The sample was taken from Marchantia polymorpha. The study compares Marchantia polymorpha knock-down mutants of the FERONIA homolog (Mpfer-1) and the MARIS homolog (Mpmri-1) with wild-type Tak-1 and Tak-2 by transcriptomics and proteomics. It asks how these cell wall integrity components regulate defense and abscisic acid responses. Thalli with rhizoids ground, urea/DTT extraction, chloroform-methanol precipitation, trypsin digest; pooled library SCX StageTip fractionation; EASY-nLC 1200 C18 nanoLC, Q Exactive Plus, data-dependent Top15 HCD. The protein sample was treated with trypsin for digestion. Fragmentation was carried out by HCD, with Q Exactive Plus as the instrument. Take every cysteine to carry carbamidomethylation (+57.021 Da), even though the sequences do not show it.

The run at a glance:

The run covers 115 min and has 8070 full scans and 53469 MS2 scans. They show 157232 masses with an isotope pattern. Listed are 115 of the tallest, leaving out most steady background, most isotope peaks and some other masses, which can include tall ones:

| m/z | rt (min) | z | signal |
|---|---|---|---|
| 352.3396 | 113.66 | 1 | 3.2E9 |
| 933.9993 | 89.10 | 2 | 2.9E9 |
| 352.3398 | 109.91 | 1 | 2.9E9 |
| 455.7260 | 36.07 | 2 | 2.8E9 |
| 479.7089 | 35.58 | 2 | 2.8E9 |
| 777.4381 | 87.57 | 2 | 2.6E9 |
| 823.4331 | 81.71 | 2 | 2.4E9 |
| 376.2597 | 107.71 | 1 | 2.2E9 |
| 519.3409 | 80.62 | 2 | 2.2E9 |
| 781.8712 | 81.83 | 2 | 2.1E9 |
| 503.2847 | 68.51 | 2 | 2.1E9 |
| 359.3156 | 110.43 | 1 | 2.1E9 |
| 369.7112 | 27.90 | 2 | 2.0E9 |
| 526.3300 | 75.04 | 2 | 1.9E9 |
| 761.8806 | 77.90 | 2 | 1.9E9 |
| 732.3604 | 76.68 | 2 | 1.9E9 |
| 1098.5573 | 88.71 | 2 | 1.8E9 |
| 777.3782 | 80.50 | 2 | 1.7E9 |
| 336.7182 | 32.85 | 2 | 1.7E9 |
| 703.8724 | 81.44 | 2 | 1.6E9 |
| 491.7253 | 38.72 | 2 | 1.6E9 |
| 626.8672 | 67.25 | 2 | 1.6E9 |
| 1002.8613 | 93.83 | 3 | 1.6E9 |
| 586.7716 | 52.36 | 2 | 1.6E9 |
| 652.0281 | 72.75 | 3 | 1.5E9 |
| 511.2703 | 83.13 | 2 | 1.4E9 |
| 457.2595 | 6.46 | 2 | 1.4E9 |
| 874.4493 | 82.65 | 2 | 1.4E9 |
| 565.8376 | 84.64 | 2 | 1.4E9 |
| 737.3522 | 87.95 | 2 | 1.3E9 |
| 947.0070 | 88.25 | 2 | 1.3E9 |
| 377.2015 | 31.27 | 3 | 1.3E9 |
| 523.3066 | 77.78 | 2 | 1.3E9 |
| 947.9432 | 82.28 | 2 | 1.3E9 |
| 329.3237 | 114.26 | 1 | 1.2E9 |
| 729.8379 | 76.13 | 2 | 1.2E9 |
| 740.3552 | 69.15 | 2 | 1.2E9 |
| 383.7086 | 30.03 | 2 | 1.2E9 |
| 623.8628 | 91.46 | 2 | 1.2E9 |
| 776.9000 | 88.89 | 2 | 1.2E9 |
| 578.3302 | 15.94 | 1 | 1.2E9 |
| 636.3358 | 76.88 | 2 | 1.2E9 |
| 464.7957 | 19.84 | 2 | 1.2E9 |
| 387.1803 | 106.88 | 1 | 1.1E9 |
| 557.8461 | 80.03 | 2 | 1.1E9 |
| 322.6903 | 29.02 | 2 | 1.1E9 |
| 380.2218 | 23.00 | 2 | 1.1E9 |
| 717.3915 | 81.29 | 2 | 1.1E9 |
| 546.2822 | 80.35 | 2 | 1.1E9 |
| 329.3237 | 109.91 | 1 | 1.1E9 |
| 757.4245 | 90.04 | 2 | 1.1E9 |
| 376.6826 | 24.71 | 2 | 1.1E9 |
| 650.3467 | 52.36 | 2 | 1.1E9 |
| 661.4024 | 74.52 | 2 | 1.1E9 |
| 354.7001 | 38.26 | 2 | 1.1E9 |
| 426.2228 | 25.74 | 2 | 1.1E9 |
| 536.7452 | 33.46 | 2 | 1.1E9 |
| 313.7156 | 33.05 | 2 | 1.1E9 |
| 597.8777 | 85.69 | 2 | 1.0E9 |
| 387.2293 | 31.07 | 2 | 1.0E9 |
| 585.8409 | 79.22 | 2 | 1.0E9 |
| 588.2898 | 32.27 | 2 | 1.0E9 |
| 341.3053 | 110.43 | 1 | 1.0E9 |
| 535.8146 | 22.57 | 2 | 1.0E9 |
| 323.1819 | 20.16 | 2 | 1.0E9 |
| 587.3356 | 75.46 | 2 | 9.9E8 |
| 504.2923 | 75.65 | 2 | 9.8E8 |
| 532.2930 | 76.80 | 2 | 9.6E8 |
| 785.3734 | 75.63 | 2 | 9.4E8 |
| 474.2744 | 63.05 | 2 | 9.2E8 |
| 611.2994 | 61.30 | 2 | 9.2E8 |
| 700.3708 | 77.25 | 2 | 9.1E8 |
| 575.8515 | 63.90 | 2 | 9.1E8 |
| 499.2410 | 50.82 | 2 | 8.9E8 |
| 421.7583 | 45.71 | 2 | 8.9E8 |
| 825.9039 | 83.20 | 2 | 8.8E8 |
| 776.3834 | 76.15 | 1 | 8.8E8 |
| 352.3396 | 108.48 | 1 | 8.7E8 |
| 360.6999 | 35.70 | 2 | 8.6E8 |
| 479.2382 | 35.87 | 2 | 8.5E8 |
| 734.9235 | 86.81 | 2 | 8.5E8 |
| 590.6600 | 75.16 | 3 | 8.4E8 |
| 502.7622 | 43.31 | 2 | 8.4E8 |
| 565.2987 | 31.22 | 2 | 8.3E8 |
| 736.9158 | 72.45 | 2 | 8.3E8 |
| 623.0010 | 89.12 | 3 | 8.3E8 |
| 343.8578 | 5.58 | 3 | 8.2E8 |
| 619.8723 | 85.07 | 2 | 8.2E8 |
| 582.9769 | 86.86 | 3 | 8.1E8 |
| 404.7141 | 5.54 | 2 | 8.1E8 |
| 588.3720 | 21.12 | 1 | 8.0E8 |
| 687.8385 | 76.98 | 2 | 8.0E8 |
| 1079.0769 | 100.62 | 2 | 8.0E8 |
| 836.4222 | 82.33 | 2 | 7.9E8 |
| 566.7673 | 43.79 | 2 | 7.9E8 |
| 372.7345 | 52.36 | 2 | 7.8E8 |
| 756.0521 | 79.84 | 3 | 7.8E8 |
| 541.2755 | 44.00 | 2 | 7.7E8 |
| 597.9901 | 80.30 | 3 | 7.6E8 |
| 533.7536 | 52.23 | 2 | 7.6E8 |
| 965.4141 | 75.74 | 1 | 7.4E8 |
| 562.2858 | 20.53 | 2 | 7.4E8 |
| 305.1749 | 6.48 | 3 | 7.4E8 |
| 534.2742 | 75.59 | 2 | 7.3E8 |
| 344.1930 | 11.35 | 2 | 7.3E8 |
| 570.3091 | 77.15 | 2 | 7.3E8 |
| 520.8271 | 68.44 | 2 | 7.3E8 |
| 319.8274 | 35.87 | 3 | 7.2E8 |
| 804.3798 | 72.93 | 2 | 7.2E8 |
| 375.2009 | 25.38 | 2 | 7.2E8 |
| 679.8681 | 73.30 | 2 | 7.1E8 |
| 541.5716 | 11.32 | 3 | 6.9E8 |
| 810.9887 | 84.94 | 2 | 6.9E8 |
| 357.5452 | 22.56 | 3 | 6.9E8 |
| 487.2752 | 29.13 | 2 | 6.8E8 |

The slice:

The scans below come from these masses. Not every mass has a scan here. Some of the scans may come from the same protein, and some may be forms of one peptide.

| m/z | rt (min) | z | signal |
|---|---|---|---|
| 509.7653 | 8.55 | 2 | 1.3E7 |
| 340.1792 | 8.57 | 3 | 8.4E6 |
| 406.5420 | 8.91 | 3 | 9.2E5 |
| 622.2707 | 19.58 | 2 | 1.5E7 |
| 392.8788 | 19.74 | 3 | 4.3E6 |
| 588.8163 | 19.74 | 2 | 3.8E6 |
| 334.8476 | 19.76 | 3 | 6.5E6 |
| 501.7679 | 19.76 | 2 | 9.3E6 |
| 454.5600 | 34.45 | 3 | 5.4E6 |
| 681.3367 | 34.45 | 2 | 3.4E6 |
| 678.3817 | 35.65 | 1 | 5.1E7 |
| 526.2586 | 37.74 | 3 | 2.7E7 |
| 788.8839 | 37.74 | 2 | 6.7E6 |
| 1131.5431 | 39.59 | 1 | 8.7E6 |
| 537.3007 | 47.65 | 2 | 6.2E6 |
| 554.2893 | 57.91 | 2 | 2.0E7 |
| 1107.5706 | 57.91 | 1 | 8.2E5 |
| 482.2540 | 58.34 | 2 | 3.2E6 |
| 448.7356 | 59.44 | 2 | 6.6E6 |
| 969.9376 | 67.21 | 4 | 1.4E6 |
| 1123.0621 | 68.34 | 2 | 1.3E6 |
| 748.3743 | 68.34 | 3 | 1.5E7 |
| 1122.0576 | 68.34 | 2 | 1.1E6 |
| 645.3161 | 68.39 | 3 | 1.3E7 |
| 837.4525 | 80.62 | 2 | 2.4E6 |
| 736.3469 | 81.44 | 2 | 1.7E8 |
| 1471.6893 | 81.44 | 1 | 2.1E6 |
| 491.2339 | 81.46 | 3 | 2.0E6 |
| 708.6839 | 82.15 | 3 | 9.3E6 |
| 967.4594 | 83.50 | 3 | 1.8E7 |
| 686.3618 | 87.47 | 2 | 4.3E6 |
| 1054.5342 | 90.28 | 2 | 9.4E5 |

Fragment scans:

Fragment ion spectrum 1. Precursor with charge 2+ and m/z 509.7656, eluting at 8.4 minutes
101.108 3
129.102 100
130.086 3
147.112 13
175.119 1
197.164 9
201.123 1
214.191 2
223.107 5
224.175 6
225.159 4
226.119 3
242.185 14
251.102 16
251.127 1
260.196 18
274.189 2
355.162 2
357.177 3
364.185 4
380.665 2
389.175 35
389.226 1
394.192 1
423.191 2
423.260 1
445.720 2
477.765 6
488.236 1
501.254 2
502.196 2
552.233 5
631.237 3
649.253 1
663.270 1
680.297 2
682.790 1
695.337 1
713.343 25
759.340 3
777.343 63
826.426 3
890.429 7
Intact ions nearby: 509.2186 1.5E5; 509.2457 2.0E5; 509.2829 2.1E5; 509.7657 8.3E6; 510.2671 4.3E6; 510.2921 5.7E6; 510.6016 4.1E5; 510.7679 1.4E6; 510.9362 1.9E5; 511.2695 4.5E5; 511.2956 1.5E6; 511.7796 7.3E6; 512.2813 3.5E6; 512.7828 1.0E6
Interpretation: KLPQEM(ox)EK
ID confidence: 99%
Also possible: none found
Source protein: Dynamin-type G domain-containing protein (AXG93_3426s1280, A0A176VES3)
Annotated peaks: 101.11 is a1, 129.10 is y1-H2O, 130.09 is y1-NH3, 147.11 is y1, 214.19 is a2, 224.18 is b2-H2O, 225.16 is b2-NH3, 226.12 is int(PQ), 242.19 is b2, 355.16 is int(PQE), 357.18 is y6-CH4SO^2, 380.67 is y6-NH3^2, 389.18 is y6^2, 423.19 is y3, 445.72 is y7^2, 477.77 is prec-CH4SO^2, 488.24 is y4-CH4SO, 501.25 is prec-NH3^2, 502.20 is int(PQEM(ox)), 552.23 is y4, 631.24 is int(PQEM(ox)E), 663.27 is y5-NH3, 680.30 is y5, 713.34 is y6-CH4SO, 759.34 is y6-H2O, 777.34 is y6, 826.43 is y7-CH4SO, 890.43 is y7

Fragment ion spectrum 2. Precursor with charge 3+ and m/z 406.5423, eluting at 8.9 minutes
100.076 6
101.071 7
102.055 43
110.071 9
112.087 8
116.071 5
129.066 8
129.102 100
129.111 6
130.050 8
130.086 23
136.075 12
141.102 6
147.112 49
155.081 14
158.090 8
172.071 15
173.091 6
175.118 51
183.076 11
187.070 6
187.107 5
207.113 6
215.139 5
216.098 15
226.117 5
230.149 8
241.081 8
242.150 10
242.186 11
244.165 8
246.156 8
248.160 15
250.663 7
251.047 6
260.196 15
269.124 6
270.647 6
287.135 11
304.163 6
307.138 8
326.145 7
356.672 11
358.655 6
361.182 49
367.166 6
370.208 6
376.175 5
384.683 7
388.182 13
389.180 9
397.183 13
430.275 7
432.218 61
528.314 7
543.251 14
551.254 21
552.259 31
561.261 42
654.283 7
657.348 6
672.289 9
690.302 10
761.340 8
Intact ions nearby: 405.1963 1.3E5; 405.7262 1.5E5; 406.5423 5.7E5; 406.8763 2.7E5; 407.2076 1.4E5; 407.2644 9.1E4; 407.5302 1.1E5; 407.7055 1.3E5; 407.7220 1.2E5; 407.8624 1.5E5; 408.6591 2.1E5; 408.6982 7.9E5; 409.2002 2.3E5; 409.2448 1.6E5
Interpretation: LKSQAEEAGER
ID confidence: 98%
Also possible: none found
Source protein: NAD(P)-binding domain-containing protein (AXG93_685s1050, A0A176WFE3)
Annotated peaks: 101.07 is Q immonium, 102.06 is E immonium, 112.09 is R-NH3 immonium, 129.11 is R immonium, 158.09 is y1-NH3, 175.12 is y1, 242.19 is b2, 287.14 is y2-NH3, 304.16 is y2, 326.15 is y9^3, 361.18 is y3, 432.22 is y4, 528.31 is b5, 543.25 is y5-H2O, 561.26 is y5, 657.35 is b6, 672.29 is y6-H2O, 690.30 is y6, 761.34 is y7

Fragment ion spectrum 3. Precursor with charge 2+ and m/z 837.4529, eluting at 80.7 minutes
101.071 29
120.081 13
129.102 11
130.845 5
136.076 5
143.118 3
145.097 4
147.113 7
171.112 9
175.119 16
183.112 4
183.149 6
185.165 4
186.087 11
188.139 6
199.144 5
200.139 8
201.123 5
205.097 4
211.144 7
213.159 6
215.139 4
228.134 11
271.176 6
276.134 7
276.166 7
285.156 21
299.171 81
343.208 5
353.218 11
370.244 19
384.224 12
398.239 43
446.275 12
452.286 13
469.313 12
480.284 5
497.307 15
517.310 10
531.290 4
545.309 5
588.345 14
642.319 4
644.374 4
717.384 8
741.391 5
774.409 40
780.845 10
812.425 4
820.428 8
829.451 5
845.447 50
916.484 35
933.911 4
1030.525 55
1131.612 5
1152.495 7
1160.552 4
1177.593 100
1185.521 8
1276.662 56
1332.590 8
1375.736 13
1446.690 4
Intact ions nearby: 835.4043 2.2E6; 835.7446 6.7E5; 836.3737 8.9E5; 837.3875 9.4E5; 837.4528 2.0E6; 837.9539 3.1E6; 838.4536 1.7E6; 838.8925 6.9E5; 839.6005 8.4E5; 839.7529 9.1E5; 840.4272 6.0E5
Interpretation: LGQVVFNAAGEAAGLTR
ID confidence: 99%
Also possible: none found
Source protein: NAD(P)-binding domain-containing protein (AXG93_685s1050, A0A176WFE3)
Annotated peaks: 101.07 is Q immonium, 120.08 is F immonium, 143.12 is a2, 171.11 is b2, 175.12 is y1, 186.09 is int(GQ), 199.14 is int(VV), 200.14 is int(QV-CO), 215.14 is int(LT), 228.13 is int(QV), 271.18 is a3, 276.17 is y2, 285.16 is int(GQV), 299.17 is b3, 370.24 is a4, 384.22 is int(GQVV), 398.24 is b4, 446.28 is y4, 469.31 is a5, 480.28 is b5-NH3, 497.31 is b5, 517.31 is y5, 588.35 is y6, 644.37 is b6, 717.38 is y7, 741.39 is b7-NH3, 774.41 is y8, 812.43 is b8-NH3, 829.45 is b8, 845.45 is y9, 916.48 is y10, 1030.53 is y11, 1177.59 is y12, 1276.66 is y13, 1375.74 is y14

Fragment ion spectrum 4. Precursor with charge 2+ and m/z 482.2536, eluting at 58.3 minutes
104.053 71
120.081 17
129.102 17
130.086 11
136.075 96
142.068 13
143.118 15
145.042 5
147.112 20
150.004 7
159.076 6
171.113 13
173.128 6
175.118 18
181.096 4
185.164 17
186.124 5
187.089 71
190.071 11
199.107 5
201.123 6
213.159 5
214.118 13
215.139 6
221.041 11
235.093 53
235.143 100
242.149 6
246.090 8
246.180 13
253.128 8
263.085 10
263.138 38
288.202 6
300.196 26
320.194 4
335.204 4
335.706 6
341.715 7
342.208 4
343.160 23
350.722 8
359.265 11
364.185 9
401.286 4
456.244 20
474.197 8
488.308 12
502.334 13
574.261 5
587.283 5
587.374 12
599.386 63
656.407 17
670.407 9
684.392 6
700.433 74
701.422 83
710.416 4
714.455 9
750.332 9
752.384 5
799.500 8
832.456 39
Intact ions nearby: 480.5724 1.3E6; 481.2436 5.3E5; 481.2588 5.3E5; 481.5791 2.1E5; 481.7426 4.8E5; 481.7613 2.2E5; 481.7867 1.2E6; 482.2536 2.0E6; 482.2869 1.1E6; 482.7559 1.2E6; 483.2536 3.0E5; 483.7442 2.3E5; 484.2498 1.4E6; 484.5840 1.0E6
Interpretation: MMNVEIVK
ID confidence: 99%
Also possible: none found
Source protein: NAD(P)-binding domain-containing protein (AXG93_685s1050, A0A176WFE3)
Annotated peaks: 104.05 is M immonium, 129.10 is y1-H2O, 130.09 is y1-NH3, 147.11 is y1, 235.09 is a2, 246.18 is y2, 263.09 is b2, 342.21 is y6-H2O^2, 343.16 is int(NVE), 359.27 is y3, 456.24 is int(NVEI), 474.20 is int(MNVE), 488.31 is y4, 587.37 is y5, 684.39 is y6-NH3, 701.42 is y6, 832.46 is y7
Likely interfering peptide: YVTPTIIR (2+), giving 175.12 is y1, 263.14 is b2, 288.20 is y2, 364.19 is b3, 401.29 is y3, 502.33 is y4, 599.39 is y5, 700.43 is y6, 799.50 is y7

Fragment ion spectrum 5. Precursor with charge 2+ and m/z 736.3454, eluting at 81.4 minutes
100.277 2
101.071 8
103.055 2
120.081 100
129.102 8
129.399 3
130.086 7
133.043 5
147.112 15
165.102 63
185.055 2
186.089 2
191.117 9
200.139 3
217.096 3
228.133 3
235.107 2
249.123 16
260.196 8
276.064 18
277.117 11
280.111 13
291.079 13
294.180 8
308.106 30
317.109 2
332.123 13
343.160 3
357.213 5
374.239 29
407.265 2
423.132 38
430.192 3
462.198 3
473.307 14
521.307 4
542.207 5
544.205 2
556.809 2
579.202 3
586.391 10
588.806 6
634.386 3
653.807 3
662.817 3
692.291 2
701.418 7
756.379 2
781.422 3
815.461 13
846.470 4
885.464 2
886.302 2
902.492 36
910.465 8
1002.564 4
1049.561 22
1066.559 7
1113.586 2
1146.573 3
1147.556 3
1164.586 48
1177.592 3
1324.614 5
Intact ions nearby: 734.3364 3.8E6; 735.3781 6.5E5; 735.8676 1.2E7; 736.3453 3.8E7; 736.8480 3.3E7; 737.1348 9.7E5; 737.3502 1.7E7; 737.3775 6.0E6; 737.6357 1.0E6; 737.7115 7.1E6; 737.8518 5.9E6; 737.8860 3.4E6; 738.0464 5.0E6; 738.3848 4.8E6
Interpretation: FCDFSNDLVNLK
ID confidence: 99%
Also possible: none found
Source protein: Dynamin-type G domain-containing protein (AXG93_3426s1280, A0A176VES3)
Annotated peaks: 120.08 is F immonium, 129.10 is y1-H2O, 130.09 is y1-NH3, 133.04 is C(cam) immonium, 147.11 is y1, 200.14 is int(NL-CO), 217.10 is int(FS-H2O), 228.13 is int(NL), 235.11 is int(FS), 260.20 is y2, 276.06 is int(CD), 280.11 is a2, 308.11 is b2, 317.11 is int(SND), 343.16 is int(NDL), 357.21 is y3-NH3, 374.24 is y3, 423.13 is b3, 430.19 is int(SNDL), 473.31 is y4, 586.39 is y5, 653.81 is y11-H2O^2, 662.82 is y11^2, 701.42 is y6, 815.46 is y7, 885.46 is y8-NH3, 886.30 is b7, 902.49 is y8, 1049.56 is y9, 1146.57 is y10-H2O, 1147.56 is y10-NH3, 1164.59 is y10, 1324.61 is y11

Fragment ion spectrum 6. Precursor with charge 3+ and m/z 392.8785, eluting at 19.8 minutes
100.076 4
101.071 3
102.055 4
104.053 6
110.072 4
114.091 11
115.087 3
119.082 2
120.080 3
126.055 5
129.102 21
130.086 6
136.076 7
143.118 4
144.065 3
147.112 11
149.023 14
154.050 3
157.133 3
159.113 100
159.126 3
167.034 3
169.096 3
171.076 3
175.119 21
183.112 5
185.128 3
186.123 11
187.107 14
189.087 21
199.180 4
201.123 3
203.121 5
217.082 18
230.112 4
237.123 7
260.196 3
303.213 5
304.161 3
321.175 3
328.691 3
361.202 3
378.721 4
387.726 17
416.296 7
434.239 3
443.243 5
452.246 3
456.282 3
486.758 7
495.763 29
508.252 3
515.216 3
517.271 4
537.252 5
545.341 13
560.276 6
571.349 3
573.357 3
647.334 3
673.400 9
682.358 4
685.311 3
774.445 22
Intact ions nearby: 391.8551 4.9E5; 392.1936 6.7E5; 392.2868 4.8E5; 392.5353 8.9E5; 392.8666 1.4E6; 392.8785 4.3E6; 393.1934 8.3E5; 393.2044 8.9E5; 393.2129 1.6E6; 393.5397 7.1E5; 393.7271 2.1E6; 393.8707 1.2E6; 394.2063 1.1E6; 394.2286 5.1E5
Interpretation: SVSETQELKR
ID confidence: 99%
Also possible: none found
Source protein: Dynamin-type G domain-containing protein (AXG93_3426s1280, A0A176VES3)
Annotated peaks: 101.07 is Q immonium, 102.06 is E immonium, 159.11 is a2, 169.10 is b2-H2O, 175.12 is y1, 187.11 is b2, 189.09 is int(SE-CO), 217.08 is int(SE), 230.11 is int(TQ), 303.21 is y2, 328.69 is y5-NH3^2, 378.72 is y6-H2O^2, 387.73 is y6^2, 416.30 is y3, 443.24 is y7-H2O^2, 452.25 is y7^2, 486.76 is y8-H2O^2, 495.76 is y8^2, 545.34 is y4, 673.40 is y5, 774.45 is y6

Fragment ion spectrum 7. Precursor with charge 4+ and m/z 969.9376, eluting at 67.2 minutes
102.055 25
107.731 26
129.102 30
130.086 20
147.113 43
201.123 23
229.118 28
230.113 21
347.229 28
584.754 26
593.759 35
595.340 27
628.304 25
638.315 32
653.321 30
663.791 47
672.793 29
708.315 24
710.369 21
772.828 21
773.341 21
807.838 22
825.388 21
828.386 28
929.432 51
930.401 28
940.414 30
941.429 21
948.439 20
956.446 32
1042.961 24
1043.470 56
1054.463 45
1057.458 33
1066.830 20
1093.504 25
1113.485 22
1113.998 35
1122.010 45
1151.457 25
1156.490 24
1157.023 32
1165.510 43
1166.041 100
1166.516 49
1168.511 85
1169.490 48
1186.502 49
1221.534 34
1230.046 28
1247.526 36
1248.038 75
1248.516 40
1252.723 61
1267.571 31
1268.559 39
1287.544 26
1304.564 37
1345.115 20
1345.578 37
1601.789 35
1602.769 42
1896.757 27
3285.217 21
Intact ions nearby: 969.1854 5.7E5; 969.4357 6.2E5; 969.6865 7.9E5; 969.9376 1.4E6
Interpretation: VENERWDQETGAESGTSSSGKEEIVNNDDDTFTVK at M+3
ID confidence: 98%
Also possible: none found
Source protein: NAD(P)-binding domain-containing protein (AXG93_685s1050, A0A176WFE3)
Annotated peaks: 102.06 is E immonium, 129.10 is y1-H2O, 130.09 is y1-NH3, 147.11 is y1, 201.12 is a2, 229.12 is b2, 230.11 is int(TGA), 347.23 is y3, 584.75 is y10^2, 593.76 is b9^2, 595.34 is y5, 628.30 is b5, 663.79 is b11-H2O^2, 672.79 is b11^2, 708.32 is b12^2, 710.37 is y6, 772.83 is b13^2, 807.84 is b14-NH3^2, 825.39 is y7, 930.40 is b17-NH3^2, 940.41 is y8, 1042.96 is y19^2, 1043.47 is y19^2 isotope, 1054.46 is y9, 1057.46 is b8, 1093.50 is y20^2, 1113.49 is y21-NH3^2, 1122.01 is y21^2, 1151.46 is y10-NH3, 1157.02 is y22-NH3^2, 1165.51 is y22^2, 1168.51 is y10, 1169.49 is b9-NH3, 1186.50 is b9, 1221.53 is y23-NH3^2, 1230.05 is y23^2, 1247.53 is b23^2, 1248.04 is b23^2 isotope, 1267.57 is y11, 1287.54 is b10, 1345.12 is b25-NH3^2

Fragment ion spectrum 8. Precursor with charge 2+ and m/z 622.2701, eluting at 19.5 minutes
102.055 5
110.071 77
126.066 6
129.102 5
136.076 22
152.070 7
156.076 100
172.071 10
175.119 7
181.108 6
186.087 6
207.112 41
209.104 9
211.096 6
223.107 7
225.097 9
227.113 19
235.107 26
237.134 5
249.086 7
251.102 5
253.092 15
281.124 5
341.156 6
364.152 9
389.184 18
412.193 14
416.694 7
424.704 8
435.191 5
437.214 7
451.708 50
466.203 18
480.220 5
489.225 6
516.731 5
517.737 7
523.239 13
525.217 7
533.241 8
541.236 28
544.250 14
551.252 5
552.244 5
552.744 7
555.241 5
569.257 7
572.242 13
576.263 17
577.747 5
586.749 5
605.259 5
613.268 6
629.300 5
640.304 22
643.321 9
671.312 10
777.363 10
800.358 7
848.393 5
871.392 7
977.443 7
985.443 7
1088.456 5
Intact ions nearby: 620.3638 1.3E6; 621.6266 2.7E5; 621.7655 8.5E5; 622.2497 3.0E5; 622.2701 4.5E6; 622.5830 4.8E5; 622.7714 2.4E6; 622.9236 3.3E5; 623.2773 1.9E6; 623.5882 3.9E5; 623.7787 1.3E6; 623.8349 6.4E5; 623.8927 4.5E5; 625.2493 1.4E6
Interpretation: no peptide assigned

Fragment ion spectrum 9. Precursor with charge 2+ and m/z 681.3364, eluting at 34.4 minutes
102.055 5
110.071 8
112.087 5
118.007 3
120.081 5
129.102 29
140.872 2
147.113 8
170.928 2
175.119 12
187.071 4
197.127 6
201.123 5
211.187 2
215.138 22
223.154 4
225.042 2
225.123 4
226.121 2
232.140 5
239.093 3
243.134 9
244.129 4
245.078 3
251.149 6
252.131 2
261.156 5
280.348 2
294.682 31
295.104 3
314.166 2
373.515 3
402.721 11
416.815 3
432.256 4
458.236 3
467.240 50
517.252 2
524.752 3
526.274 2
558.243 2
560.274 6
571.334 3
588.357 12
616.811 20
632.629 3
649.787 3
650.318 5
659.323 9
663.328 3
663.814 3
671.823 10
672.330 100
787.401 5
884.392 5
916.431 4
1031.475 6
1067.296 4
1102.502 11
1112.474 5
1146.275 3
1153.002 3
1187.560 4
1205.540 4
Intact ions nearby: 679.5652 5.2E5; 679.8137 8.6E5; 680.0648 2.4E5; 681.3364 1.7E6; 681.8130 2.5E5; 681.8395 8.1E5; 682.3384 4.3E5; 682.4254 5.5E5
Interpretation: EIADETDRVTGR
ID confidence: 99%
Also possible: none found
Source protein: Dynamin-type G domain-containing protein (AXG93_3426s1280, A0A176VES3)
Annotated peaks: 102.06 is a1, 112.09 is R-NH3 immonium, 175.12 is y1, 187.07 is int(AD), 201.12 is int(VT), 215.14 is a2, 225.12 is b2-H2O, 232.14 is y2, 243.13 is b2, 245.08 is int(DE), 402.72 is y7^2, 432.26 is y4, 458.24 is y8-H2O^2, 467.24 is y8^2, 524.75 is y9^2, 558.24 is b5, 560.27 is y10^2, 571.33 is y5-NH3, 588.36 is y5, 616.81 is y11^2, 672.33 is prec-H2O^2, 787.40 is y7-NH3, 1031.48 is y9-NH3, 1102.50 is y10-NH3, 1187.56 is b11

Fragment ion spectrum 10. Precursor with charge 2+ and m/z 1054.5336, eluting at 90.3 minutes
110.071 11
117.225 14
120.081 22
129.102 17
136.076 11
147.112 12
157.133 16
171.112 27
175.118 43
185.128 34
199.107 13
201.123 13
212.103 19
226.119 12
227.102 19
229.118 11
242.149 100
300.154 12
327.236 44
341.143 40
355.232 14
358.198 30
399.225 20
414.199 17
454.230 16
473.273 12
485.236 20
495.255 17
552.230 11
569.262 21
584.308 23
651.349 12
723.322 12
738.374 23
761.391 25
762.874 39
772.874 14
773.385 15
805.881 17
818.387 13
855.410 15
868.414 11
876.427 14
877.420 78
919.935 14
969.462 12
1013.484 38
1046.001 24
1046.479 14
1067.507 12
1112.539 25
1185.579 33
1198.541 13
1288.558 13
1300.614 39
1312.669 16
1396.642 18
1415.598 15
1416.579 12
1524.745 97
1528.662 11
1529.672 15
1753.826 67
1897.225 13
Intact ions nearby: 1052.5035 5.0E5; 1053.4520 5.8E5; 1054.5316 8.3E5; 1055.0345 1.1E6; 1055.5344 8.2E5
Interpretation: VAVEGQPDSIVHDIENMVR
ID confidence: 90%
Also possible: none found
Source protein: Dynamin-type G domain-containing protein (AXG93_3426s1280, A0A176VES3)
Annotated peaks: 110.07 is H immonium, 171.11 is b2, 175.12 is y1, 300.15 is int(AVE), 341.14 is int(QPD), 399.23 is b4, 414.20 is int(VEGQ), 584.31 is b6, 761.39 is y6, 762.87 is y13^2, 818.39 is y14-NH3^2, 855.41 is y15^2, 876.43 is y7, 919.94 is y16^2, 969.46 is y17^2, 1013.48 is y8, 1046.00 is prec-NH3^2, 1112.54 is y9, 1312.67 is y11, 1524.75 is y13

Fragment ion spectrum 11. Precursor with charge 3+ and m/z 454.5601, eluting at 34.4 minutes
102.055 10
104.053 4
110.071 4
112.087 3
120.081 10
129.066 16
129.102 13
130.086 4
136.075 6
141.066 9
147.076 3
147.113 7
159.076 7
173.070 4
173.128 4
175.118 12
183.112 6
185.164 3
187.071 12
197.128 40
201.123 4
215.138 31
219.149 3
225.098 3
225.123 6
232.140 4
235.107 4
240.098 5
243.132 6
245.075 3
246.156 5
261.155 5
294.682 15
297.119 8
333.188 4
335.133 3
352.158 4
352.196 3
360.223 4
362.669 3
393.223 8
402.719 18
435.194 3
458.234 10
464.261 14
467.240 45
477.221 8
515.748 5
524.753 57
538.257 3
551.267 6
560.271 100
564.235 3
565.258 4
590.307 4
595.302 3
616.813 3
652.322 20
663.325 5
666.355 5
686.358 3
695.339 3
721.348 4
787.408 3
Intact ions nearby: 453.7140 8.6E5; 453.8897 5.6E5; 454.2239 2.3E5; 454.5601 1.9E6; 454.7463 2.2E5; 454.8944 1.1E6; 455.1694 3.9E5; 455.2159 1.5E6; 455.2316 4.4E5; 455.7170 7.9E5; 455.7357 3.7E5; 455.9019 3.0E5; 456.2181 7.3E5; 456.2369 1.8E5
The same neutral mass as scan 9, at another charge and at about the same time. Shared peaks include that scan's b2, y1, y2, y7^2, y8^2, y9^2, y10^2 and y11^2.
Interpretation: EIADETDRVTGR
ID confidence: 99%
Also possible: none found
Source protein: Dynamin-type G domain-containing protein (AXG93_3426s1280, A0A176VES3)
Annotated peaks: 102.06 is a1, 112.09 is R-NH3 immonium, 141.07 is int(TG-H2O), 159.08 is int(TG), 173.13 is int(VT-CO), 175.12 is y1, 183.11 is int(VT-H2O), 187.07 is int(AD), 201.12 is int(VT), 215.14 is a2, 225.12 is b2-H2O, 232.14 is y2, 243.13 is b2, 245.08 is int(DE), 294.68 is y5^2, 333.19 is y3, 352.20 is y6^2, 402.72 is y7^2, 458.23 is y8-H2O^2, 467.24 is y8^2, 515.75 is y9-H2O^2, 524.75 is y9^2, 551.27 is y10-H2O^2, 560.27 is y10^2, 616.81 is y11^2, 686.36 is y6-NH3, 787.41 is y7-NH3

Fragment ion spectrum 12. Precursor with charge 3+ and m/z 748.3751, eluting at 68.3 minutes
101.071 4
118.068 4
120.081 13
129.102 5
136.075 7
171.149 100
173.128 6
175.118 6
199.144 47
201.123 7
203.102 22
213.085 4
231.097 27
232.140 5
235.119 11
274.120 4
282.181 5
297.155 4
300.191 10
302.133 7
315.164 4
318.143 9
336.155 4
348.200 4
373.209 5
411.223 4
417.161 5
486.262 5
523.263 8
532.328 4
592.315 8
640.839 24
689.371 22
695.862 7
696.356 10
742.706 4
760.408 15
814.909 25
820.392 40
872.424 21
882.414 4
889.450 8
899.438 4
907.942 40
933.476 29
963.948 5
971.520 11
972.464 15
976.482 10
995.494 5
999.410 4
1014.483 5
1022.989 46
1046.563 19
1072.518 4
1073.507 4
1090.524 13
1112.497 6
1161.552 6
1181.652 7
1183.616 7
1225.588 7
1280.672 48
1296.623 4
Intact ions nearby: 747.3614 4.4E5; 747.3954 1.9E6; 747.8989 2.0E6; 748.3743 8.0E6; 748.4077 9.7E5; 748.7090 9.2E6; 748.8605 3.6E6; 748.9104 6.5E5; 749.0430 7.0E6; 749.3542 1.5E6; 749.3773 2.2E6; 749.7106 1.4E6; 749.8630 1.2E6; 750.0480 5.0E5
Interpretation: VVTEADGYQPHLIAPEQGYR
ID confidence: 99%
Also possible: none found
Source protein: Dynamin-type G domain-containing protein (AXG93_3426s1280, A0A176VES3)
Annotated peaks: 101.07 is Q immonium, 136.08 is Y immonium, 171.15 is a2, 173.13 is int(VT-CO), 175.12 is y1, 199.14 is b2, 201.12 is int(VT), 203.10 is int(TE-CO), 213.09 is int(TE-H2O), 231.10 is int(TE), 235.12 is int(PH), 282.18 is b3-H2O, 300.19 is b3, 302.13 is int(TEA), 318.14 is y5-NH3^2, 348.20 is int(PHL), 411.22 is b4-H2O, 417.16 is int(TEAD), 523.26 is y4, 592.32 is y10^2, 640.84 is y11^2, 695.86 is y12-H2O^2, 696.36 is y12-NH3^2, 814.91 is y14^2, 820.39 is y7, 872.42 is y15^2, 899.44 is y16-NH3^2, 907.94 is y16^2, 933.48 is y8, 963.95 is y17-NH3^2, 972.46 is y17^2, 1014.48 is y18-NH3^2, 1022.99 is y18^2, 1046.56 is y9, 1072.52 is y19^2, 1183.62 is y10, 1280.67 is y11
Likely interfering peptide: DKAPLPPGSFIPEK (2+), giving 315.16 is b3, 373.21 is y3, 971.52 is y9, 1181.65 is y11

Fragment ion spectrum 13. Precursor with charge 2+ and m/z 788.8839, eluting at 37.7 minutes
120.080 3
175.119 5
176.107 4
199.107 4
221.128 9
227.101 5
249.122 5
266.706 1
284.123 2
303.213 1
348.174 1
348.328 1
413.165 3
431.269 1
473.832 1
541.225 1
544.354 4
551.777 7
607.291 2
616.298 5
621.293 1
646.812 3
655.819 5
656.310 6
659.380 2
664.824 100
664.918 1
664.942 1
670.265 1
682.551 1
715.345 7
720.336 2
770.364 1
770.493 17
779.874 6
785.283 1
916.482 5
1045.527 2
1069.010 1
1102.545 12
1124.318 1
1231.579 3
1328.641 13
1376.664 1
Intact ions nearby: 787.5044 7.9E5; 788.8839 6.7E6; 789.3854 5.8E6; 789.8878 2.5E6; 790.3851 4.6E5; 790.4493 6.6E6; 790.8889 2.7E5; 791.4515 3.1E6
Interpretation: FTPEGEQEDLQKR
ID confidence: 99%
Also possible: none found
Source protein: NAD(P)-binding domain-containing protein (AXG93_685s1050, A0A176WFE3)
Annotated peaks: 120.08 is F immonium, 175.12 is y1, 199.11 is int(TP), 221.13 is a2, 227.10 is int(PE), 249.12 is b2, 284.12 is int(PEG), 303.21 is y2, 413.17 is int(PEGE), 431.27 is y3, 541.23 is int(PEGEQ), 544.35 is y4, 551.78 is y9^2, 607.29 is y10-H2O^2, 616.30 is y10^2, 655.82 is y11-H2O^2, 656.31 is y11-NH3^2, 659.38 is y5, 664.82 is y11^2, 670.27 is int(PEGEQE), 715.35 is y12^2, 779.87 is prec-H2O^2, 916.48 is y7, 1045.53 is y8, 1102.55 is y9, 1231.58 is y10, 1328.64 is y11

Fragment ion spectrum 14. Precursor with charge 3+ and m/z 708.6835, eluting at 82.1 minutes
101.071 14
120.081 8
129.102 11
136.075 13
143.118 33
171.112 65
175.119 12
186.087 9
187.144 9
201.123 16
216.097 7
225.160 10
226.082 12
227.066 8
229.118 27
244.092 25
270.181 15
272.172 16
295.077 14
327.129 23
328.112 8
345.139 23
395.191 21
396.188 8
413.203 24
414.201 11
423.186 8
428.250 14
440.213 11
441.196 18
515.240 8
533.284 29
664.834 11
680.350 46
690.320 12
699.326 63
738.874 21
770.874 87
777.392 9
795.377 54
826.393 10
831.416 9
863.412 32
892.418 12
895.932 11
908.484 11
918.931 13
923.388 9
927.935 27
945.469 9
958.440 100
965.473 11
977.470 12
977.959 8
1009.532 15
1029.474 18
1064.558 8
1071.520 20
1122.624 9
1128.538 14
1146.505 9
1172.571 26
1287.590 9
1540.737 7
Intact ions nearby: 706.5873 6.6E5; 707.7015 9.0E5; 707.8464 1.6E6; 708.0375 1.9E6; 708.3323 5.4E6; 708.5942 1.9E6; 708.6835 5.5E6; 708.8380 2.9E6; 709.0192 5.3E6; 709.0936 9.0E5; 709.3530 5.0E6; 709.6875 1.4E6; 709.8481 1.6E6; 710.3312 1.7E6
Relative to scan 10, this peptide measures about 15.98 Da heavier. Shared peaks include scan 10's b2 and y1. Moved by the same mass, divided by the ion's charge: that scan's y7 to 892.42, y8 to 1029.47, y9 to 1128.54, y13 to 1540.74, y13^2 to 770.87.
Interpretation: VAVEGQPDSIVHDIENM(ox)VR
ID confidence: 99%
Also possible: none found
Source protein: Dynamin-type G domain-containing protein (AXG93_3426s1280, A0A176VES3)
Annotated peaks: 101.07 is Q immonium, 143.12 is a2, 171.11 is b2, 175.12 is y1, 270.18 is b3, 413.20 is int(PDSI), 414.20 is int(VEGQ), 515.24 is y8^2, 664.83 is y11^2, 738.87 is y13-CH4SO^2, 770.87 is y13^2, 777.39 is y6, 826.39 is y14-NH3^2, 831.42 is y15-CH4SO^2, 863.41 is y15^2, 892.42 is y7, 895.93 is y16-CH4SO^2, 918.93 is y16-H2O^2, 927.94 is y16^2, 945.47 is y17-CH4SO^2, 965.47 is y8-CH4SO, 977.47 is y17^2, 1029.47 is y8, 1128.54 is y9, 1540.74 is y13
Likely interfering peptide: QDTIYDFGGFPR (2+), giving 244.09 is b2, 272.17 is y2, 345.14 is b3, 533.28 is y5, 680.35 is y6, 795.38 is y7, 958.44 is y8, 1071.52 is y9, 1172.57 is y10, 1287.59 is y11

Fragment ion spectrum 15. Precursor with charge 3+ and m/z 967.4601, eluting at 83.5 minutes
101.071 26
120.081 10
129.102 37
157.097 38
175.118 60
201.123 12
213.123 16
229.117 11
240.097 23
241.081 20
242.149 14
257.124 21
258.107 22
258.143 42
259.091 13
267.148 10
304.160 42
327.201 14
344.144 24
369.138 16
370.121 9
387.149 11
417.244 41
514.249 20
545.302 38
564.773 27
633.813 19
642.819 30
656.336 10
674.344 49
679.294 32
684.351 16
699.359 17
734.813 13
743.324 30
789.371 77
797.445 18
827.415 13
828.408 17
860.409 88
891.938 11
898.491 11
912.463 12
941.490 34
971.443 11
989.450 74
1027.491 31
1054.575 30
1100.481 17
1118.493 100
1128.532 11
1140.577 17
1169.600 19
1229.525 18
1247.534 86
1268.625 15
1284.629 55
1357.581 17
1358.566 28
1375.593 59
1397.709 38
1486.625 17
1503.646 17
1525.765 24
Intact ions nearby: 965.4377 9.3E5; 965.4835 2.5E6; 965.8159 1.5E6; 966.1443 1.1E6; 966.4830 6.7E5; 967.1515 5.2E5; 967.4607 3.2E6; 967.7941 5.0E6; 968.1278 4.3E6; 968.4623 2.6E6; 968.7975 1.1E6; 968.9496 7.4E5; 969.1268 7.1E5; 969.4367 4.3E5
Interpretation: GVTPTKDELLDDLQQEEEADEQLER
ID confidence: 99%
Also possible: none found
Source protein: NAD(P)-binding domain-containing protein (AXG93_685s1050, A0A176WFE3)
Annotated peaks: 101.07 is Q immonium, 129.10 is a2, 157.10 is b2, 175.12 is y1, 201.12 is int(VT), 229.12 is int(LD), 240.10 is int(QE-H2O), 241.08 is int(EE-H2O), 242.15 is int(LQ), 257.12 is int(QQ), 258.11 is int(QE), 258.14 is b3, 259.09 is int(EE), 304.16 is y2, 327.20 is int(PTK), 344.14 is int(LDD), 369.14 is int(QEE-H2O), 387.15 is int(QEE), 417.24 is y3, 545.30 is y4, 633.81 is b12-H2O^2, 642.82 is b12^2, 656.34 is y5-H2O, 674.34 is y5, 679.29 is y11-H2O^2, 684.35 is int(PTKDEL), 699.36 is b7, 743.32 is y12-H2O^2, 789.37 is y6, 827.42 is b15^2, 828.41 is b8, 860.41 is y7, 891.94 is b16^2, 941.49 is b9, 971.44 is y8-H2O, 989.45 is y8, 1054.58 is b10, 1100.48 is y9-H2O, 1118.49 is y9, 1169.60 is b11, 1229.53 is y10-H2O, 1247.53 is y10, 1284.63 is b12, 1357.58 is y11-H2O, 1358.57 is y11-NH3, 1375.59 is y11, 1397.71 is b13, 1486.63 is y12-NH3, 1503.65 is y12, 1525.77 is b14

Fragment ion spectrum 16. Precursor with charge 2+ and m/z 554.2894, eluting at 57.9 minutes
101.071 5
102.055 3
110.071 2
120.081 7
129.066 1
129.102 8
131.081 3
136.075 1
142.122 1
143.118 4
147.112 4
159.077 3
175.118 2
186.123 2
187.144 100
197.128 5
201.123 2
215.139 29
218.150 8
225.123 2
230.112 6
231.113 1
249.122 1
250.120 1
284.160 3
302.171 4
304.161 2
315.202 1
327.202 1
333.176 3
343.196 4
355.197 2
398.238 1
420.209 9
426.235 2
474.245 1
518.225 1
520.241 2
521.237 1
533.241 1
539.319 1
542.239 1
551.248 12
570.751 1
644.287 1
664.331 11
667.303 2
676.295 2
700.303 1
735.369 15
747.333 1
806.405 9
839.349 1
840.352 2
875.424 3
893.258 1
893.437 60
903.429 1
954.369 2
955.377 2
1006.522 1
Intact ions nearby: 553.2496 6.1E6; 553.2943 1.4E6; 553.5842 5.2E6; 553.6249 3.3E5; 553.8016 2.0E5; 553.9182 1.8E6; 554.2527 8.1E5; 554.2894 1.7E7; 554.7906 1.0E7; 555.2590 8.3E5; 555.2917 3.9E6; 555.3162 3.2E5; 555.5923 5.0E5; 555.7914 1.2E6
Interpretation: TLSAALMSDAK
ID confidence: 99%
Also possible: none found
Source protein: Dynamin-type G domain-containing protein (AXG93_3426s1280, A0A176VES3)
Annotated peaks: 129.10 is y1-H2O, 131.08 is int(SA-CO), 147.11 is y1, 159.08 is int(SA), 187.14 is a2, 197.13 is b2-H2O, 201.12 is y2-NH3, 215.14 is b2, 218.15 is y2, 230.11 is int(SAA), 284.16 is b3-H2O, 302.17 is b3, 333.18 is y3, 343.20 is int(LSAA), 355.20 is b4-H2O, 420.21 is y4, 426.24 is b5-H2O, 533.24 is y5-H2O, 539.32 is b6-H2O, 551.25 is y5, 664.33 is y6, 735.37 is y7, 806.41 is y8, 875.42 is y9-H2O, 893.44 is y9, 1006.52 is y10

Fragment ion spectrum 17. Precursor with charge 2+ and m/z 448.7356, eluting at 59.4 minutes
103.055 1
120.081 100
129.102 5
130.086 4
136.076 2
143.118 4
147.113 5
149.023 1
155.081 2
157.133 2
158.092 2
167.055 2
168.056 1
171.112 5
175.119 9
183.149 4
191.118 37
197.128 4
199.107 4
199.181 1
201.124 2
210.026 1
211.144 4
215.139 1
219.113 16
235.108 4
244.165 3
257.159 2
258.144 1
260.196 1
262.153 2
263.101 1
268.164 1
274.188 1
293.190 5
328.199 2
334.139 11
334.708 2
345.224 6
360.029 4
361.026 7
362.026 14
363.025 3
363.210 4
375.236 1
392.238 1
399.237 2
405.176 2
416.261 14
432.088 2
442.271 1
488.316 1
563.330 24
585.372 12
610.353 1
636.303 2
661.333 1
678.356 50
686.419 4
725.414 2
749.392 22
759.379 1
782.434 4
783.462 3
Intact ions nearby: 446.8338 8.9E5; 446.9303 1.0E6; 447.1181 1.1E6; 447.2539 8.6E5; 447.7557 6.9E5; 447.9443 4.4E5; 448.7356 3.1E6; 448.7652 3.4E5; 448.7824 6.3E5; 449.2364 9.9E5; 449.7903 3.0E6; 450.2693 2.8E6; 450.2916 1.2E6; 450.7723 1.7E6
Interpretation: FADFAAVR
ID confidence: 99%
Also possible: none found
Source protein: Dynamin-type G domain-containing protein (AXG93_3426s1280, A0A176VES3)
Annotated peaks: 120.08 is F immonium, 143.12 is int(AV-CO), 158.09 is y1-NH3, 171.11 is int(AV), 175.12 is y1, 191.12 is a2, 219.11 is b2, 235.11 is int(DF-CO), 257.16 is y2-NH3, 263.10 is int(DF), 274.19 is y2, 328.20 is y3-NH3, 334.14 is b3, 345.22 is y3, 399.24 is y4-NH3, 405.18 is int(ADFA), 416.26 is y4, 563.33 is y5, 661.33 is y6-NH3, 678.36 is y6, 749.39 is y7

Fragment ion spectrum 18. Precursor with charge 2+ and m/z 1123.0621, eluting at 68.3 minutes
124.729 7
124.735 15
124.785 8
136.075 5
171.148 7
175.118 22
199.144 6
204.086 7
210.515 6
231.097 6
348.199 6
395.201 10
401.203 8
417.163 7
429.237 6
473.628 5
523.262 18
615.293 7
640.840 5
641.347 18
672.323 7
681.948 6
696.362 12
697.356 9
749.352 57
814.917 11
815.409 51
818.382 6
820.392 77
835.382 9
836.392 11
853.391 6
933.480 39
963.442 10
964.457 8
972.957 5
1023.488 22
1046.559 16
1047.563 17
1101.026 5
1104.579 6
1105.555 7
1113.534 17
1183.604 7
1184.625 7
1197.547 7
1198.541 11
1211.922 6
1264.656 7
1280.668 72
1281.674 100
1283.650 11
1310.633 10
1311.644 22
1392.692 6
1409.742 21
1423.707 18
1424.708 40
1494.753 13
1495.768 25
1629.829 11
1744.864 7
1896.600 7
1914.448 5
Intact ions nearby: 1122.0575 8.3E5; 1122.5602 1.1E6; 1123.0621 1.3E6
Interpretation: VVTEADGYQPHLIAPEQGYR at M+2
ID confidence: 99%
Also possible: none found
Source protein: Dynamin-type G domain-containing protein (AXG93_3426s1280, A0A176VES3)
Annotated peaks: 136.08 is Y immonium, 171.15 is a2, 175.12 is y1, 199.14 is b2, 231.10 is int(TE), 348.20 is int(PHL), 395.20 is y3, 401.20 is int(VTEA), 417.16 is int(TEAD), 429.24 is b4, 523.26 is y4, 615.29 is b6, 640.84 is y11^2, 641.35 is y11^2 isotope, 672.32 is b7, 696.36 is y12-NH3^2, 749.35 is y6, 814.92 is y14^2, 820.39 is y7, 835.38 is b8, 836.39 is b8 isotope, 933.48 is y8, 963.44 is b9, 1046.56 is y9, 1047.56 is y9 isotope, 1113.53 is prec-NH3^2, 1183.60 is y10, 1197.55 is b11, 1198.54 is b11 isotope, 1280.67 is y11, 1281.67 is y11 isotope, 1310.63 is b12, 1311.64 is b12 isotope, 1423.71 is b13, 1424.71 is b13 isotope, 1494.75 is b14, 1495.77 is b14 isotope

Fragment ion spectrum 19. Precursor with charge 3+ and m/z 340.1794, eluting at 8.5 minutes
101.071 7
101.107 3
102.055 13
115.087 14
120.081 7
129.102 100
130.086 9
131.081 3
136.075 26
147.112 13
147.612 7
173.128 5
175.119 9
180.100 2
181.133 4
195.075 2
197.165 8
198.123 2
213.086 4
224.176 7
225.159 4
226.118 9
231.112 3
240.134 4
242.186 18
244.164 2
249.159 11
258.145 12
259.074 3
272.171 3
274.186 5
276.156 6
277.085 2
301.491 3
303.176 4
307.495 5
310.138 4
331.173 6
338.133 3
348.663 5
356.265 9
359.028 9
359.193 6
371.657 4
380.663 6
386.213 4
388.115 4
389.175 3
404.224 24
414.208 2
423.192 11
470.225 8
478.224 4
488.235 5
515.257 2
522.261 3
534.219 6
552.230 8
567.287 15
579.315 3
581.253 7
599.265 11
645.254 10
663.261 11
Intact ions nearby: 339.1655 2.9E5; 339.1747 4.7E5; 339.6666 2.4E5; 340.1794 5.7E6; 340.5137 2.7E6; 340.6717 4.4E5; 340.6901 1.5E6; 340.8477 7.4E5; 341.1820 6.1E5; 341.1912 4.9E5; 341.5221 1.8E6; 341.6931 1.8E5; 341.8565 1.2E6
The same neutral mass as scan 1, in a different charge state and at about the same time. The peaks in common include scan 1's b2, y1, y3, y4 and y6^2.
Interpretation: KLPQEM(ox)EK
ID confidence: 99%
Also possible: none found
Source protein: Dynamin-type G domain-containing protein (AXG93_3426s1280, A0A176VES3)
Annotated peaks: 101.07 is Q immonium, 101.11 is a1, 102.06 is E immonium, 129.10 is y1-H2O, 130.09 is y1-NH3, 147.11 is y1, 224.18 is b2-H2O, 225.16 is b2-NH3, 242.19 is b2, 258.15 is y2-H2O, 276.16 is y2, 359.19 is y3-CH4SO, 380.66 is y6-NH3^2, 389.18 is y6^2, 423.19 is y3, 488.24 is y4-CH4SO, 534.22 is y4-H2O, 552.23 is y4, 579.32 is b5-NH3, 663.26 is y5-NH3

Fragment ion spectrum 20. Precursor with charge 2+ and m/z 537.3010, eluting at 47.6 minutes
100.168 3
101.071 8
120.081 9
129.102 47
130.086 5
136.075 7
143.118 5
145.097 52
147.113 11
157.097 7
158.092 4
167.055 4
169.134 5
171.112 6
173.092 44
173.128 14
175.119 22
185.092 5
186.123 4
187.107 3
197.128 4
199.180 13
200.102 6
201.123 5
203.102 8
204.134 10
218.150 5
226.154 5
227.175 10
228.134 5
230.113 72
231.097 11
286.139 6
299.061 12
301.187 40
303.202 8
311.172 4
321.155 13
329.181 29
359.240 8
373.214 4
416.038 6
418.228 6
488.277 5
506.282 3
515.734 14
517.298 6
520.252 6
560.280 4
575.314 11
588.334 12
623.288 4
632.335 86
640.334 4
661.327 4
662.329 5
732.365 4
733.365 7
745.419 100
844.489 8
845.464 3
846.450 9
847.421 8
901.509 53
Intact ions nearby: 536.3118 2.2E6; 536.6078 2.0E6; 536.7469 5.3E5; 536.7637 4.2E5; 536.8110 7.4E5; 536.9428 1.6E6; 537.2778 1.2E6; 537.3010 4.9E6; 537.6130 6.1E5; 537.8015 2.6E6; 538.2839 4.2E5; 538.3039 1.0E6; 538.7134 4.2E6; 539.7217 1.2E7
Interpretation: TAGVIGSEALR
ID confidence: 99%
Also possible: none found
Source protein: NAD(P)-binding domain-containing protein (AXG93_685s1050, A0A176WFE3)
Annotated peaks: 129.10 is int(GV-CO), 143.12 is int(IG-CO), 145.10 is a2, 157.10 is int(GV), 158.09 is y1-NH3, 171.11 is int(IG), 173.09 is b2, 175.12 is y1, 228.13 is int(AGV), 230.11 is b3, 301.19 is a4, 311.17 is b4-H2O, 329.18 is b4, 359.24 is y3, 373.21 is y7^2, 488.28 is y4, 575.31 is y5, 632.34 is y6, 745.42 is y7, 844.49 is y8, 901.51 is y9

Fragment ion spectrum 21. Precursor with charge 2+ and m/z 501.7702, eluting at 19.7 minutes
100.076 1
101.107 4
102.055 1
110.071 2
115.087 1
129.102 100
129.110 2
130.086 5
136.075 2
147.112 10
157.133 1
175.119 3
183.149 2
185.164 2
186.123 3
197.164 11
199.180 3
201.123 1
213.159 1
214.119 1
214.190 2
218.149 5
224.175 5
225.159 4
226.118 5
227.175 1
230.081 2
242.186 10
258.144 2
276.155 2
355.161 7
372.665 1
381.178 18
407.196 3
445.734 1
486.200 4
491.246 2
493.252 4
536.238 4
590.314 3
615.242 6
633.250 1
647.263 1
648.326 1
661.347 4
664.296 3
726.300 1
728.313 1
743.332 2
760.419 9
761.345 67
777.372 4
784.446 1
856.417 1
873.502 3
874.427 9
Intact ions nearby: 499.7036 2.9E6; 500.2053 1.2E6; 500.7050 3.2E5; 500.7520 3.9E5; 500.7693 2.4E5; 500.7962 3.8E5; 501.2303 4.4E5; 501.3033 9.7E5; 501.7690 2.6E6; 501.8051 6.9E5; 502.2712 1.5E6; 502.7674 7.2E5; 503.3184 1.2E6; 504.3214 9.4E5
Against scan 19, the neutral mass is about 15.99 Da lighter. Shared peaks include scan 19's b2, y1 and y2. Shifted by that mass, divided by the ion's charge: that scan's y3 to 407.20, y4 to 536.24, y6^2 to 381.18.
Interpretation: KLPQEMEK
ID confidence: 99%
Also possible: none found
Source protein: Dynamin-type G domain-containing protein (AXG93_3426s1280, A0A176VES3)
Annotated peaks: 101.11 is a1, 102.06 is E immonium, 129.10 is y1-H2O, 130.09 is y1-NH3, 147.11 is y1, 214.19 is a2, 224.18 is b2-H2O, 225.16 is b2-NH3, 226.12 is int(PQ), 242.19 is b2, 258.14 is y2-H2O, 276.16 is y2, 355.16 is int(PQE), 372.67 is y6-NH3^2, 381.18 is y6^2, 407.20 is y3, 486.20 is int(PQEM), 493.25 is prec-NH3^2, 536.24 is y4, 615.24 is int(PQEME), 647.26 is y5-NH3, 664.30 is y5, 743.33 is y6-H2O, 761.35 is y6, 856.42 is b7, 874.43 is y7

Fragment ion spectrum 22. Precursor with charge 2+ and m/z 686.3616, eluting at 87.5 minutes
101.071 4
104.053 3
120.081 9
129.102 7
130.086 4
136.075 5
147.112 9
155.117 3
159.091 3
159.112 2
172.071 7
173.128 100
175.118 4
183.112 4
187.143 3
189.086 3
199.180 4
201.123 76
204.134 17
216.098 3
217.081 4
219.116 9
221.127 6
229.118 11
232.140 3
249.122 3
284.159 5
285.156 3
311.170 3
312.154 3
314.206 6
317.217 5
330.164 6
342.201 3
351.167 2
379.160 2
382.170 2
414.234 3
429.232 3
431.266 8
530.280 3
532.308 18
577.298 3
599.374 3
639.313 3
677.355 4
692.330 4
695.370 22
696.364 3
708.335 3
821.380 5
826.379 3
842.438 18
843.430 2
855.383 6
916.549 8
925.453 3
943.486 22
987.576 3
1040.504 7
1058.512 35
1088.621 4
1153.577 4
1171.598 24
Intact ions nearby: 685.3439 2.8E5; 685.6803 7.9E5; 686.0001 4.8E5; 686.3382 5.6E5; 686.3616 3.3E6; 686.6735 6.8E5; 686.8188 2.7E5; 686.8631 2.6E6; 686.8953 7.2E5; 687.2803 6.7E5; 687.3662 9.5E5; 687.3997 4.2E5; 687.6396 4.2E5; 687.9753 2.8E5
Interpretation: SLLDTFYTNIGK
ID confidence: 99%
Also possible: none found
Source protein: Dynamin-type G domain-containing protein (AXG93_3426s1280, A0A176VES3)
Annotated peaks: 120.08 is F immonium, 129.10 is y1-H2O, 130.09 is y1-NH3, 136.08 is Y immonium, 147.11 is y1, 173.13 is a2, 183.11 is b2-H2O, 189.09 is int(DT-CO), 201.12 is b2, 204.13 is y2, 216.10 is int(TN), 217.08 is int(DT), 221.13 is int(TF-CO), 229.12 is int(LD), 249.12 is int(TF), 285.16 is int(NIG), 312.15 is int(LDT-H2O), 314.21 is b3, 317.22 is y3, 330.16 is int(LDT), 342.20 is int(LLD), 379.16 is int(YTN), 414.23 is y4-NH3, 429.23 is b4, 530.28 is b5, 532.31 is y5, 577.30 is y10-H2O^2, 677.36 is b6, 695.37 is y6, 842.44 is y7, 943.49 is y8, 1040.50 is y9-H2O, 1058.51 is y9, 1153.58 is y10-H2O, 1171.60 is y10

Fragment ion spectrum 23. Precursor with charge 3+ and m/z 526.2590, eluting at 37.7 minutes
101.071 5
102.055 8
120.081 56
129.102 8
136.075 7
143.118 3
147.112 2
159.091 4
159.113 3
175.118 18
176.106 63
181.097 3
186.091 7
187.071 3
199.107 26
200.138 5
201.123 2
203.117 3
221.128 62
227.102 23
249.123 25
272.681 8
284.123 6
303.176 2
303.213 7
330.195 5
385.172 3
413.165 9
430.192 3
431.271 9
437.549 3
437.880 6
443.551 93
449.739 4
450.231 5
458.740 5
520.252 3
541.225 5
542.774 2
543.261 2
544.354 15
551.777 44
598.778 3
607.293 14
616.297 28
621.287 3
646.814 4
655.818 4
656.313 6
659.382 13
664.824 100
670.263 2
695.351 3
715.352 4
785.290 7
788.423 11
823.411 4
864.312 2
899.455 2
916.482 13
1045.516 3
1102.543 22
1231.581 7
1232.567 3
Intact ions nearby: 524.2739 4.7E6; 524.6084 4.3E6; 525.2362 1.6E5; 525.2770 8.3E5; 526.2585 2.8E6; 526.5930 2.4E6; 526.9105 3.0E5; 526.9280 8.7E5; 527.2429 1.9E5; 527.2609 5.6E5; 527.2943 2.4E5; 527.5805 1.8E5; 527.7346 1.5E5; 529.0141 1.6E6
The same neutral mass as scan 13, in a different charge state and at about the same time. Recurring here: scan 13's y7, y8, y9, y9^2, y10, y10^2, y11^2 and y12^2.
Interpretation: FTPEGEQEDLQKR
ID confidence: 99%
Also possible: none found
Source protein: NAD(P)-binding domain-containing protein (AXG93_685s1050, A0A176WFE3)
Annotated peaks: 101.07 is Q immonium, 102.06 is E immonium, 120.08 is F immonium, 175.12 is y1, 181.10 is int(TP-H2O), 187.07 is int(EG), 199.11 is int(TP), 221.13 is a2, 227.10 is int(PE), 249.12 is b2, 272.68 is y4^2, 284.12 is int(PEG), 303.21 is y2, 330.20 is y5^2, 385.17 is int(TPEG), 413.17 is int(PEGE), 431.27 is y3, 443.55 is y11^3, 449.74 is y7-H2O^2, 450.23 is y7-NH3^2, 458.74 is y7^2, 520.25 is prec-H2O^3, 541.23 is int(PEGEQ), 542.77 is y9-H2O^2, 543.26 is y9-NH3^2, 544.35 is y4, 551.78 is y9^2, 607.29 is y10-H2O^2, 616.30 is y10^2, 655.82 is y11-H2O^2, 656.31 is y11-NH3^2, 659.38 is y5, 664.82 is y11^2, 670.26 is int(PEGEQE), 715.35 is y12^2, 788.42 is y6, 899.46 is y7-NH3, 916.48 is y7, 1045.52 is y8, 1102.54 is y9, 1231.58 is y10

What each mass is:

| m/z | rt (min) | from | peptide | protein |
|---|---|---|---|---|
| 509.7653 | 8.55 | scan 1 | KLPQEM(ox)EK | Dynamin-type G domain-containing protein (A0A176VES3) |
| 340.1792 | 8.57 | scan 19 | KLPQEM(ox)EK | Dynamin-type G domain-containing protein (A0A176VES3) |
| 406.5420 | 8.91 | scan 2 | LKSQAEEAGER | NAD(P)-binding domain-containing protein (A0A176WFE3) |
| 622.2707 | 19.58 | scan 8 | no label | - |
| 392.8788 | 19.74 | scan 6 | SVSETQELKR | Dynamin-type G domain-containing protein (A0A176VES3) |
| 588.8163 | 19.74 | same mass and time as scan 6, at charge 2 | SVSETQELKR | Dynamin-type G domain-containing protein (A0A176VES3) |
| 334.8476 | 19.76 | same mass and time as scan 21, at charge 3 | KLPQEMEK | Dynamin-type G domain-containing protein (A0A176VES3) |
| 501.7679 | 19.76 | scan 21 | KLPQEMEK | Dynamin-type G domain-containing protein (A0A176VES3) |
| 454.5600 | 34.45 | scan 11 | EIADETDRVTGR | Dynamin-type G domain-containing protein (A0A176VES3) |
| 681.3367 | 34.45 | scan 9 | EIADETDRVTGR | Dynamin-type G domain-containing protein (A0A176VES3) |
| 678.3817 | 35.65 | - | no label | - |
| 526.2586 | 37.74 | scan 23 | FTPEGEQEDLQKR | NAD(P)-binding domain-containing protein (A0A176WFE3) |
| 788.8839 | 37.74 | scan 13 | FTPEGEQEDLQKR | NAD(P)-binding domain-containing protein (A0A176WFE3) |
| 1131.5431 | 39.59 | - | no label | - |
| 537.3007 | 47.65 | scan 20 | TAGVIGSEALR | NAD(P)-binding domain-containing protein (A0A176WFE3) |
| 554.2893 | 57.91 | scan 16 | TLSAALMSDAK | Dynamin-type G domain-containing protein (A0A176VES3) |
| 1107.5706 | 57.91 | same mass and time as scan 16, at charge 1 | TLSAALMSDAK | Dynamin-type G domain-containing protein (A0A176VES3) |
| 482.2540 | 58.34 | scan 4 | MMNVEIVK | NAD(P)-binding domain-containing protein (A0A176WFE3) |
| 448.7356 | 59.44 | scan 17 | FADFAAVR | Dynamin-type G domain-containing protein (A0A176VES3) |
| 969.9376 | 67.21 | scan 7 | VENERWDQETGAESGTSSSGKEEIVNNDDDTFTVK at M+3 | NAD(P)-binding domain-containing protein (A0A176WFE3) |
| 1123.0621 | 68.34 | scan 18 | VVTEADGYQPHLIAPEQGYR at M+2 | Dynamin-type G domain-containing protein (A0A176VES3) |
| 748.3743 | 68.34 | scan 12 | VVTEADGYQPHLIAPEQGYR | Dynamin-type G domain-containing protein (A0A176VES3) |
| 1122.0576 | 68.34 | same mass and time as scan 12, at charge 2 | VVTEADGYQPHLIAPEQGYR | Dynamin-type G domain-containing protein (A0A176VES3) |
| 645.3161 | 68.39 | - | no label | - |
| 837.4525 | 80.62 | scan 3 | LGQVVFNAAGEAAGLTR | NAD(P)-binding domain-containing protein (A0A176WFE3) |
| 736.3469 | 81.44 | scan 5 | FCDFSNDLVNLK | Dynamin-type G domain-containing protein (A0A176VES3) |
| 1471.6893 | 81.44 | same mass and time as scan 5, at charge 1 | FCDFSNDLVNLK | Dynamin-type G domain-containing protein (A0A176VES3) |
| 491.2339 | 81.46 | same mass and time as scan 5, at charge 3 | FCDFSNDLVNLK | Dynamin-type G domain-containing protein (A0A176VES3) |
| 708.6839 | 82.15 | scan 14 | VAVEGQPDSIVHDIENM(ox)VR | Dynamin-type G domain-containing protein (A0A176VES3) |
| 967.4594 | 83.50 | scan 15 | GVTPTKDELLDDLQQEEEADEQLER | NAD(P)-binding domain-containing protein (A0A176WFE3) |
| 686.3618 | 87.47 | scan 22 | SLLDTFYTNIGK | Dynamin-type G domain-containing protein (A0A176VES3) |
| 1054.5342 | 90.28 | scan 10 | VAVEGQPDSIVHDIENMVR | Dynamin-type G domain-containing protein (A0A176VES3) |

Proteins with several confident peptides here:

- Scans 1, 5, 6, 9, 10, 11, 12, 14, 16, 17, 18, 19, 21 and 22: 9 peptides of Dynamin-type G domain-containing protein (AXG93_3426s1280, A0A176VES3). These scans cover residues 96-103, 105-116, 148-166, 388-407, 439-448, 493-500, 554-565, 868-879 and 882-892 of its 1064 residues.
- Scans 2, 3, 4, 7, 13, 15, 20 and 23: 7 peptides of NAD(P)-binding domain-containing protein (AXG93_685s1050, A0A176WFE3). These scans cover residues 89-113, 199-246, 396-406, 439-466 and 576-583 of its 749 residues.